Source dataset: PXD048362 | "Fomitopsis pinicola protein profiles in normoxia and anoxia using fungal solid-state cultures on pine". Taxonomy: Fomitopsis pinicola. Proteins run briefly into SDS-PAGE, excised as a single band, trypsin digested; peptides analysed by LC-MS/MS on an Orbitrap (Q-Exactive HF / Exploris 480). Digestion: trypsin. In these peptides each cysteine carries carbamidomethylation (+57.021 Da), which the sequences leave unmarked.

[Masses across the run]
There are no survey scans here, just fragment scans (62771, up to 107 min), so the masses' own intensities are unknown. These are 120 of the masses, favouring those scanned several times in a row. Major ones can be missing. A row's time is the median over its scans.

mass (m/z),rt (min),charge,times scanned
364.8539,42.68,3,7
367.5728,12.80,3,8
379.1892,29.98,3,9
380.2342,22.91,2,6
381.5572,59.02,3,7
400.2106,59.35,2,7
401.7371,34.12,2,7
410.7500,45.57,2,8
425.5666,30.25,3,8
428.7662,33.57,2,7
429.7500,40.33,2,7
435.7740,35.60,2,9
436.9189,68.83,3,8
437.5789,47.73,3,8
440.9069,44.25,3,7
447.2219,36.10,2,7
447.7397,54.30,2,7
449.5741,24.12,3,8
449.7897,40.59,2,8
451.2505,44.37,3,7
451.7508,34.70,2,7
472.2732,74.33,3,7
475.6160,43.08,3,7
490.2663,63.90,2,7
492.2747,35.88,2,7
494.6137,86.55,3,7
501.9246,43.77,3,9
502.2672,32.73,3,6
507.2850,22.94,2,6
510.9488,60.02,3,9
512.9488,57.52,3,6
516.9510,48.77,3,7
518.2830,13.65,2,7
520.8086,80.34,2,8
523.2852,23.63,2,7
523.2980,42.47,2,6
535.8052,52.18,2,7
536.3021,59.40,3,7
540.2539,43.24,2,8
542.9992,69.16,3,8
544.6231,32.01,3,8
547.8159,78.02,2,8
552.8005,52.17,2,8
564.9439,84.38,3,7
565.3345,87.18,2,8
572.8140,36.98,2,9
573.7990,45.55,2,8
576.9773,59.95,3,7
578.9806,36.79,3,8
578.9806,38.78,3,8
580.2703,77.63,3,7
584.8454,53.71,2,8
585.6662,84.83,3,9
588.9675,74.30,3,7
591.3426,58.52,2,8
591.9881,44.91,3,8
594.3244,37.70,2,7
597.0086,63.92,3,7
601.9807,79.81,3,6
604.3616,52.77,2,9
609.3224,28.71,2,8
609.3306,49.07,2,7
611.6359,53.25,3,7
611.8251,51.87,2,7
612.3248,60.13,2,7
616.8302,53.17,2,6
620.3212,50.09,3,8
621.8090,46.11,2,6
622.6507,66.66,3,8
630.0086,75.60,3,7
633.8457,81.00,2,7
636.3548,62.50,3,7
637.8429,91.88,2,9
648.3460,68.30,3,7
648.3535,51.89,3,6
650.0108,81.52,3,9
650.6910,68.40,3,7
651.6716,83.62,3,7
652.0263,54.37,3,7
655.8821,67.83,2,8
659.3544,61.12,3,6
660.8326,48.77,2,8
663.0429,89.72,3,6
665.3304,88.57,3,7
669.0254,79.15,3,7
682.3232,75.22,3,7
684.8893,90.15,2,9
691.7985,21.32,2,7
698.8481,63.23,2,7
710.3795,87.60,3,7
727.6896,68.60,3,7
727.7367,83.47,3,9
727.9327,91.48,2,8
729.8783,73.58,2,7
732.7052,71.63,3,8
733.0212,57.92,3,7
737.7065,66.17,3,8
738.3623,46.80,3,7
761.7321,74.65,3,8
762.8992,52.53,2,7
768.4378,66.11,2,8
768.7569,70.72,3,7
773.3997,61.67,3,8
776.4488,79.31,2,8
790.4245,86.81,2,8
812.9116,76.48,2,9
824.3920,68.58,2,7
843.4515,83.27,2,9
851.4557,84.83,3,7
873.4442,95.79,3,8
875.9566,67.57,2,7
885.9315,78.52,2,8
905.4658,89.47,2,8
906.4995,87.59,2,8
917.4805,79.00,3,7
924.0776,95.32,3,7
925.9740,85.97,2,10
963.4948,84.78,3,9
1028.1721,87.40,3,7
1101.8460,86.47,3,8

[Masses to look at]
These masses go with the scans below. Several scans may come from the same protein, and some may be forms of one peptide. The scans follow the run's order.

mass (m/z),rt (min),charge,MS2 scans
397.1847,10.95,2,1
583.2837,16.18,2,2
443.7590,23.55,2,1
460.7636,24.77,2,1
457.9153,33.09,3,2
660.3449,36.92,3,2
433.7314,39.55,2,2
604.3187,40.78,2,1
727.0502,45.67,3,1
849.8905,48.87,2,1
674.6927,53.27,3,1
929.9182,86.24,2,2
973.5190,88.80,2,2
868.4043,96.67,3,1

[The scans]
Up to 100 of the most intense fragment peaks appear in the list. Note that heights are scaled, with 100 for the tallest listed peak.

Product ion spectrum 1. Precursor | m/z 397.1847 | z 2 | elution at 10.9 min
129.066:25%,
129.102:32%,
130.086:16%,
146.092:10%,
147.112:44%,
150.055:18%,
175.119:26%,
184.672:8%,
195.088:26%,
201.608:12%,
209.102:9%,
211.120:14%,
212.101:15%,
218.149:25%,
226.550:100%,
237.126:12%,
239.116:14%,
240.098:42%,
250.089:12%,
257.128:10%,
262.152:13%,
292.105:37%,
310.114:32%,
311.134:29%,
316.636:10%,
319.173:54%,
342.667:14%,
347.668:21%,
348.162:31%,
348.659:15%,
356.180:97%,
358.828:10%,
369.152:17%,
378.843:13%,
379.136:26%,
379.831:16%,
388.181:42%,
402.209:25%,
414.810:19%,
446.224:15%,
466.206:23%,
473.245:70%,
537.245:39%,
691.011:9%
Peak labels: {"y1 +R": 175.12, "y2 +S": 262.15, "y3 +G": 319.17, "y4 +M(ox)": 466.21, "y5 +A": 537.25, "b2 +QQ": 257.13, "y4-CH4SO": 402.21, "y5-CH4SO": 473.25, "b2-H2O": 239.12, "b2-NH3": 240.10, "b3-NH3": 311.13, "parent-H2O^2+": 388.18}
Match: QQAM(ox)GSR [confident, 99%]
Protein: Proteasome subunit alpha type (FOMPIDRAFT_161374, S8F277, Fomitopsis schrenkii)

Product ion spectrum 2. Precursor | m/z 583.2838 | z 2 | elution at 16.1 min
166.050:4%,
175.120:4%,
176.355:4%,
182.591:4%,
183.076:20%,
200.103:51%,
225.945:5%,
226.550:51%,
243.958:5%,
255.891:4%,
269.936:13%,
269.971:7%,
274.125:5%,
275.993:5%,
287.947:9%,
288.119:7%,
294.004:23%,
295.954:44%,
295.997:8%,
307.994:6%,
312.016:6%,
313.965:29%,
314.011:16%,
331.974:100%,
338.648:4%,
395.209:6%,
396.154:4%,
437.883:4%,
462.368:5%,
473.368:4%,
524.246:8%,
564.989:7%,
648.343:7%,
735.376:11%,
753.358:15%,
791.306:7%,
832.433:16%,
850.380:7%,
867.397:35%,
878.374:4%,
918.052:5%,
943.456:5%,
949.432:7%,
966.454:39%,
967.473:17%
Peak labels: {"y1 +R": 175.12, "y3 +YG": 395.21, "y4 +E": 524.25, "y6 +TQ": 753.36, "y7 +N": 867.40, "y8 +V": 966.45, "b2 +AQ": 200.10, "y7-NH3": 850.38, "y8-NH3": 949.43, "b2-NH3": 183.08}
Match: AQVNTQEYGR [confident, 99%]
Protein: Proteasome subunit alpha type (FOMPIDRAFT_161374, S8F277, Fomitopsis schrenkii)
Probable co-eluting peptide: HGHNETDQPSFTQPR/3 at m/z 584.27, with y5 648.34, y6 735.38, b7 791.31, y7 832.43

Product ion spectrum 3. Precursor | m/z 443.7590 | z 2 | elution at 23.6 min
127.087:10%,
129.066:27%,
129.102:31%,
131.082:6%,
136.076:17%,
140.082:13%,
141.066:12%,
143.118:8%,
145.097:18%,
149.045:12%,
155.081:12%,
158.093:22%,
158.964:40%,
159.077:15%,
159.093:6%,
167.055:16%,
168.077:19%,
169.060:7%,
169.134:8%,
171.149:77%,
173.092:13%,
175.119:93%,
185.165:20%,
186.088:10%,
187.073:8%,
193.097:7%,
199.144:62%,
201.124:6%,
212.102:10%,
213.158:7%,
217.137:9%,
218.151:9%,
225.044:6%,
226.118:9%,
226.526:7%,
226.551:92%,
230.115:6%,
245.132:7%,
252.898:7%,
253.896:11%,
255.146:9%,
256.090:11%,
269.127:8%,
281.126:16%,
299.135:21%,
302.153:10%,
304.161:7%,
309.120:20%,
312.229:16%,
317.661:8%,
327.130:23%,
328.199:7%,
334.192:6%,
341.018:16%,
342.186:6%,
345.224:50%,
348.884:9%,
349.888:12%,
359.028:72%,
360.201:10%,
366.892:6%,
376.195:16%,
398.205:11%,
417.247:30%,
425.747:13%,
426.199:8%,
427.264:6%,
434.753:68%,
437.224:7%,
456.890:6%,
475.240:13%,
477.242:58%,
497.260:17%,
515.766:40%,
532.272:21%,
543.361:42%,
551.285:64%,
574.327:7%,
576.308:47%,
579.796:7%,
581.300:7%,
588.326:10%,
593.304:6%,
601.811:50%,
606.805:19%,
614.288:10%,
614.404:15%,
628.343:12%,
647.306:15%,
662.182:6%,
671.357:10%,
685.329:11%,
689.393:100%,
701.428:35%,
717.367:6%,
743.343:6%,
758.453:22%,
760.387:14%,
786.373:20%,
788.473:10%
Peak labels: {"y1 +R": 175.12, "y3 +GL": 345.22, "y5 +VV": 543.36, "y6 +A": 614.40, "y7 +S": 701.43, "y8 +G": 758.45, "b2 +QG": 186.09, "y3-NH3": 328.20, "y4-NH3": 427.26, "b2-H2O": 168.08, "b2-NH3": 169.06, "b3-NH3": 256.09, "b4-NH3": 327.13, "b5-NH3": 426.20, "b7-H2O": 581.30, "a2": 158.09, "parent-H2O^2+": 434.75}
Match: QGSAVVGLR [confident, 99%]
Protein: Proteasome subunit alpha type (FOMPIDRAFT_161374, S8F277, Fomitopsis schrenkii)
Probable co-eluting peptide: GATANRLDDLER/3 at m/z 444.23, with b2 129.07, b3 230.12, y2 304.16, y3 417.25, y4 532.27, y6 760.39

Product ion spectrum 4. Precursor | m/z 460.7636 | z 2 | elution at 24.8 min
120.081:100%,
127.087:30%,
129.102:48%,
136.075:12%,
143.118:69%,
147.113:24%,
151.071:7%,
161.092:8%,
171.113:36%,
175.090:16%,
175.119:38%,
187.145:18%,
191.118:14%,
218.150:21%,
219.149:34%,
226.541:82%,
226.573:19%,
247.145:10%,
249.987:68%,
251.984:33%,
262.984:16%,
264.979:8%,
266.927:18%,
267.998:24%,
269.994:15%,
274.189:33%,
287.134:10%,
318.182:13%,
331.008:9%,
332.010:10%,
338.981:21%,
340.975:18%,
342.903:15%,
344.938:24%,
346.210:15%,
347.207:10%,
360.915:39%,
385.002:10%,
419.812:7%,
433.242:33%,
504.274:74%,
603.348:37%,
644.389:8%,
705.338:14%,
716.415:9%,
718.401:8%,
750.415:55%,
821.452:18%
Peak labels: {"y1 +K": 147.11, "y2 +A": 218.15, "y4 +GA": 346.21, "y5 +S": 433.24, "y6 +A": 504.27, "y7 +V": 603.35, "y8 +F": 750.42, "y9 +A": 821.45, "b2 +VA": 171.11, "b3 +F": 318.18, "y1-H2O": 129.10, "a2": 143.12, "internal-ASGA": 287.13, "immonium F": 120.08}
Match: VAFVASGAAK [confident, 99%]
Protein: 6-phosphogluconolactonase (FOMPIDRAFT_1021894, S8EG97, Fomitopsis schrenkii)

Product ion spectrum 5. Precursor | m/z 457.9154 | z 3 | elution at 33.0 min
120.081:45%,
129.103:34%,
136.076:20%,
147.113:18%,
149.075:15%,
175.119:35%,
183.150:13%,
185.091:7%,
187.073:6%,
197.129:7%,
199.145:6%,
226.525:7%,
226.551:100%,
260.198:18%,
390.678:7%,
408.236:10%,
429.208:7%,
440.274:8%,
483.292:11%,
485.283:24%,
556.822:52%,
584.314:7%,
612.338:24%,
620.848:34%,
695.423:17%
Peak labels: {"y1 +R": 175.12, "y4 +PVN": 485.28, "y6 +PI": 695.42, "y8^2+ +NR": 483.29, "y9^2+ +F": 556.82, "y10^2+ +Q": 620.85, "y10-NH3^2+": 612.34, "internal-PV": 197.13, "immonium F": 120.08}
Match: MQFNRPIPVNR [confident, 99%]
Protein: Proteasome subunit alpha type (FOMPIDRAFT_161374, S8F277, Fomitopsis schrenkii)

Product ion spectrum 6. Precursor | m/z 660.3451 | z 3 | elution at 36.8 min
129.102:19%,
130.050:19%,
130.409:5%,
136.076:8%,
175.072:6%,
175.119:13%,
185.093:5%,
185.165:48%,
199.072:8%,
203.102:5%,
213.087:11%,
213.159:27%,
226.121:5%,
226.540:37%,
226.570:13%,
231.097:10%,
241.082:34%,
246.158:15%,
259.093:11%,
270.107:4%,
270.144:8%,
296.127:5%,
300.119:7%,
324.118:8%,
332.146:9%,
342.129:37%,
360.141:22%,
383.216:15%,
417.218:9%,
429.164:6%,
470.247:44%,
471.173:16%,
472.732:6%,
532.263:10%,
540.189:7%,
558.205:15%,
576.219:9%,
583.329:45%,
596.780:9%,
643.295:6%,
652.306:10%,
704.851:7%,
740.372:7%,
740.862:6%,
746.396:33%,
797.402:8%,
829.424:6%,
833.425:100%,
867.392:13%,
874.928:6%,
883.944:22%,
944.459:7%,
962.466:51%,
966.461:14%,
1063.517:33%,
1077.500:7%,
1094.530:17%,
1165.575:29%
Compared with scan 2, this peptide measures about 813.46 Da heavier. Recurring here: scan 2's y1, y7 and y8.
Peak labels: {"y1 +R": 175.12, "y5": 652.31, "y7 +NT": 867.39, "y8 +V": 966.46, "y9 +Q": 1094.53, "y10 +A": 1165.58, "y12^2+ +DK": 704.85, "y13^2+ +A": 740.37, "y16^2+ +SSI": 883.94, "b2 +LV": 213.16, "y9-NH3": 1077.50, "y16-H2O^2+": 874.93, "a2": 185.17, "immonium Y": 136.08}
Match: LVSSIADKAQVNTQEYGR [confident, 99%]
Protein: Proteasome subunit alpha type (FOMPIDRAFT_161374, S8F277, Fomitopsis schrenkii)

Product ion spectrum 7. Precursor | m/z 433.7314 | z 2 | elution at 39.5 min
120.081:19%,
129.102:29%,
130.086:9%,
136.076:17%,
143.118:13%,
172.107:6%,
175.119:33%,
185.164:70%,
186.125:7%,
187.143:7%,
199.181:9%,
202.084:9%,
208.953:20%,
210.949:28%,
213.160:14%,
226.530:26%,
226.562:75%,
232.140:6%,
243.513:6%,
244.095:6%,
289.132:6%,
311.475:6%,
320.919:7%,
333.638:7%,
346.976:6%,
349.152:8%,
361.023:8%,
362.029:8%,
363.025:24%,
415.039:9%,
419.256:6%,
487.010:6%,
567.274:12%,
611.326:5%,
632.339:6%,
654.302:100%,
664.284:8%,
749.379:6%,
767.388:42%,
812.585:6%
Peak labels: {"y1 +R": 175.12, "y4 +NFM": 567.27, "y5 +S": 654.30, "y6 +L": 767.39, "b2 +VL": 213.16, "y2-NH3": 289.13, "y6-H2O": 749.38, "a2": 185.16, "internal-SN": 202.08, "internal-SNF": 349.15, "immonium F": 120.08}
Match: VLSNFMR [probable, 95%]
Protein: Proteasome subunit alpha type (FOMPIDRAFT_161374, S8F277, Fomitopsis schrenkii)

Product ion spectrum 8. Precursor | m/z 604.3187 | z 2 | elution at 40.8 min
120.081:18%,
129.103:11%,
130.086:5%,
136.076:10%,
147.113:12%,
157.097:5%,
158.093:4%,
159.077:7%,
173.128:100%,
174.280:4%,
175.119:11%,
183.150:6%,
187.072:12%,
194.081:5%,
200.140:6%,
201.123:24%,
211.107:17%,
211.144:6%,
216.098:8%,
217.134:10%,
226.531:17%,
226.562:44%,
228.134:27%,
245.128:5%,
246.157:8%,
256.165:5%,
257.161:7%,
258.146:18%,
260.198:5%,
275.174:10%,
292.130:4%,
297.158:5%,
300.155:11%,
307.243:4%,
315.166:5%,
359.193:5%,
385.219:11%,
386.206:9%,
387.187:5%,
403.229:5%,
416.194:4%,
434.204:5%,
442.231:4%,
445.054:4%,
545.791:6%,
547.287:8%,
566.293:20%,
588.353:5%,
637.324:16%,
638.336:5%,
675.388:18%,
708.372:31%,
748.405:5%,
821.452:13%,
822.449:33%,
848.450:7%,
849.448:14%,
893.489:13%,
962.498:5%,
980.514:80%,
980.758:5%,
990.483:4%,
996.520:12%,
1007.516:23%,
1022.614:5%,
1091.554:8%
Peak labels: {"y1 +K": 147.11, "y2 +Q": 275.17, "y3 +Q": 403.23, "y4 +Y": 566.29, "y5 +A": 637.32, "y6 +A": 708.37, "y7 +L": 821.45, "y9 +GE": 1007.52, "b2 +SL": 201.12, "b3 +G": 258.15, "b4 +E": 387.19, "y1-H2O": 129.10, "y1-NH3": 130.09, "y2-H2O": 257.16, "y3-H2O": 385.22, "y3-NH3": 386.21, "y9-NH3": 990.48, "a2": 173.13, "a4": 359.19, "internal-LAA": 256.17, "internal-LGE": 300.16, "internal-AAYQ": 434.20, "immonium Y": 136.08}
Match: SLGELAAYQQK [confident, 99%]
Protein: Proteasome subunit alpha type (FOMPIDRAFT_161374, S8F277, Fomitopsis schrenkii)
Probable co-eluting peptide: VQSAFSQITAR/2 at m/z 604.33, with y1 175.12, b2 228.13, y2 246.16, b3 315.17, y7 822.45, y8 893.49, b9 962.50, y9 980.51

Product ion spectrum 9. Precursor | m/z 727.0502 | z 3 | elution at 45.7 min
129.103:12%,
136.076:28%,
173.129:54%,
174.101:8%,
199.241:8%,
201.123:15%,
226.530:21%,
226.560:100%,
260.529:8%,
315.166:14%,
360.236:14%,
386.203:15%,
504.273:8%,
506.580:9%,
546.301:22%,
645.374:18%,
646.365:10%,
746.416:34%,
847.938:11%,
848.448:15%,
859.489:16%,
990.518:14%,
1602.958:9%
Peak labels: no ion series assigned
Match: unassigned

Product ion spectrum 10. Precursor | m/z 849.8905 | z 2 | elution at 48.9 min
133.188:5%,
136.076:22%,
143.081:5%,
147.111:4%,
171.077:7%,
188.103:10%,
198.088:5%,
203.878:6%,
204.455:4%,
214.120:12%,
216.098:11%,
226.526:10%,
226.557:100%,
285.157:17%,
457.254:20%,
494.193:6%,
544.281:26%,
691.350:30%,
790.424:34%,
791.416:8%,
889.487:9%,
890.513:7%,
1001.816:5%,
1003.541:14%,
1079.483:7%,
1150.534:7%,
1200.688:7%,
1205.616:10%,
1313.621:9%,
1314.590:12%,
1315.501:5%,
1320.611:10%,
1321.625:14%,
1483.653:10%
Peak labels: {"y4": 457.25, "y5 +S": 544.28, "y6 +F": 691.35, "y7 +V": 790.42, "y8 +V": 889.49, "y9 +N": 1003.54, "y12 +DSD": 1320.61, "y13 +Y": 1483.65, "b2 +NT": 216.10, "b4 +YD": 494.19, "b2-H2O": 198.09, "a2": 188.10, "internal-NV": 214.12, "immonium Y": 136.08, "y12 iso1": 1321.63}
Match: NTYDSDNVVFSPQGR [confident, 99%]
Protein: Proteasome subunit alpha type (FOMPIDRAFT_161374, S8F277, Fomitopsis schrenkii)

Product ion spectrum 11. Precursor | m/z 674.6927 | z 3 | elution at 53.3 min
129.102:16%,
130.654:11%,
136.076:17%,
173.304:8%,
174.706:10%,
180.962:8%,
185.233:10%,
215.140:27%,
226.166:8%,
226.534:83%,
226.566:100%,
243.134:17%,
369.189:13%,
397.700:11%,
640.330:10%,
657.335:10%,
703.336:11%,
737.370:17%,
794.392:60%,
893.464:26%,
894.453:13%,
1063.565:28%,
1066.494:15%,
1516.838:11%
Peak labels: {"y7": 737.37, "y7^2+": 369.19, "y8 +G": 794.39, "y8^2+": 397.70, "y9 +V": 893.46, "y11 +GI": 1063.57, "b2 +EL": 243.13, "a2": 215.14}
Match: ELTVSNTTIGIVGPAGAHER [probable, 90%]
Protein: Proteasome subunit alpha type (FOMPIDRAFT_161374, S8F277, Fomitopsis schrenkii)

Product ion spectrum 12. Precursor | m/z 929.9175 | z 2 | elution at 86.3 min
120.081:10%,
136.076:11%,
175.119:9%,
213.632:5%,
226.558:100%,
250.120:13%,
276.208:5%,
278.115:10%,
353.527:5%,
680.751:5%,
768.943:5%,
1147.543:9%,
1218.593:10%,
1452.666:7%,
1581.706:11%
Peak labels: {"y1 +R": 175.12, "y9": 1147.54, "y10 +A": 1218.59, "y12 +SF": 1452.67, "y13 +E": 1581.71, "b2 +NY": 278.12, "a2": 250.12, "immonium F": 120.08, "immonium Y": 136.08}
Match: NYESFADCNLEDLIR [probable, 90%]
Protein: Proteasome subunit alpha type (FOMPIDRAFT_161374, S8F277, Fomitopsis schrenkii)

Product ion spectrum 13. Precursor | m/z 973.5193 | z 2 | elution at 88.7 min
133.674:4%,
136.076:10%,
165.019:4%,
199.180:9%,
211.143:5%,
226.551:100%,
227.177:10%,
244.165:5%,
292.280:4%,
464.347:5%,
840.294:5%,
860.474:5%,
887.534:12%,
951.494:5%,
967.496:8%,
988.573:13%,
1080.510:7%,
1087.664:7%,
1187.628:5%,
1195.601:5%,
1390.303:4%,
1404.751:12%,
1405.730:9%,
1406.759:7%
Peak labels: {"y2 +PK": 244.17, "y8": 967.50, "y12": 1404.75, "b2 +IL": 227.18, "a2": 199.18, "immonium Y": 136.08}
Match: ILEGEPIQVYLSTMQPK [probable, 90%]
Protein: Proteasome subunit alpha type (FOMPIDRAFT_161374, S8F277, Fomitopsis schrenkii)

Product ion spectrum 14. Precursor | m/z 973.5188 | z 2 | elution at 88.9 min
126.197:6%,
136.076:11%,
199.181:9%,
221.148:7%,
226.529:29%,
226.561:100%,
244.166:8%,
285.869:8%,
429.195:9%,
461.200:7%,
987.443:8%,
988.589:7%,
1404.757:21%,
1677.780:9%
Peak labels: {"y2 +PK": 244.17, "y12": 1404.76, "a2": 199.18, "internal-LEGE": 429.20, "immonium Y": 136.08}
Match: ILEGEPIQVYLSTMQPK [possible, 60%]
Protein: Proteasome subunit alpha type (FOMPIDRAFT_161374, S8F277, Fomitopsis schrenkii), if the peptide is right

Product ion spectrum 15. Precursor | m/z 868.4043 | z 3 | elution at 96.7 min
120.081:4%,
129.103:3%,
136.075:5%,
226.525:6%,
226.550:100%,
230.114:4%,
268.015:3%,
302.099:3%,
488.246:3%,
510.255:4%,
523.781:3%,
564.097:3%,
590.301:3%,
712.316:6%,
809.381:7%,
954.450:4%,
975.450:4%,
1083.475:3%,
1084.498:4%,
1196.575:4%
Peak labels: {"y4": 510.26, "y6 +SD": 712.32, "y8 +EL": 954.45, "y9 +E": 1083.48, "y10 +L": 1196.58, "b7": 809.38, "y1-H2O": 129.10, "b9-H2O": 975.45, "internal-ADD": 302.10, "immonium Y": 136.08}
Match: DNIHTIDPSLADDLEELSDAYEK [probable, 90%]
Protein: 6-phosphogluconolactonase (FOMPIDRAFT_1021894, S8EG97, Fomitopsis schrenkii)

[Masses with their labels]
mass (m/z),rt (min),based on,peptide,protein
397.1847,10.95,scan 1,QQAM(ox)GSR,Proteasome subunit alpha type (S8F277)
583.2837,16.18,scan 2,AQVNTQEYGR,Proteasome subunit alpha type (S8F277)
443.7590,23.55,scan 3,QGSAVVGLR,Proteasome subunit alpha type (S8F277)
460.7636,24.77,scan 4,VAFVASGAAK,6-phosphogluconolactonase (S8EG97)
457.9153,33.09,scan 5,MQFNRPIPVNR,Proteasome subunit alpha type (S8F277)
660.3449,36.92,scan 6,LVSSIADKAQVNTQEYGR,Proteasome subunit alpha type (S8F277)
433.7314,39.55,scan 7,VLSNFMR,Proteasome subunit alpha type (S8F277)
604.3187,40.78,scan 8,SLGELAAYQQK,Proteasome subunit alpha type (S8F277)
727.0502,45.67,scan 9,unknown,-
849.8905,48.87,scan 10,NTYDSDNVVFSPQGR,Proteasome subunit alpha type (S8F277)
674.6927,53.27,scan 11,ELTVSNTTIGIVGPAGAHER,Proteasome subunit alpha type (S8F277)
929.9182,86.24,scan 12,NYESFADCNLEDLIR,Proteasome subunit alpha type (S8F277)
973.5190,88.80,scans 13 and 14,ILEGEPIQVYLSTMQPK,Proteasome subunit alpha type (S8F277)
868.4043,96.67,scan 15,DNIHTIDPSLADDLEELSDAYEK,6-phosphogluconolactonase (S8EG97)

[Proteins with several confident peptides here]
- Scans 1, 2, 3, 5, 6, 7, 8, 10, 11, 12 and 13: 11 peptides of Proteasome subunit alpha type (FOMPIDRAFT_161374, S8F277, Fomitopsis schrenkii). These scans cover residues 4-18, 31-39, 52-62, 83-125, 175-189, 204-223 and 233-249 of its 286 residues. Scan 14 may belong here too.
- Scans 4 and 15: 2 peptides of 6-phosphogluconolactonase (FOMPIDRAFT_1021894, S8EG97, Fomitopsis schrenkii). These scans cover residues 56-78 and 152-161 of its 210 residues.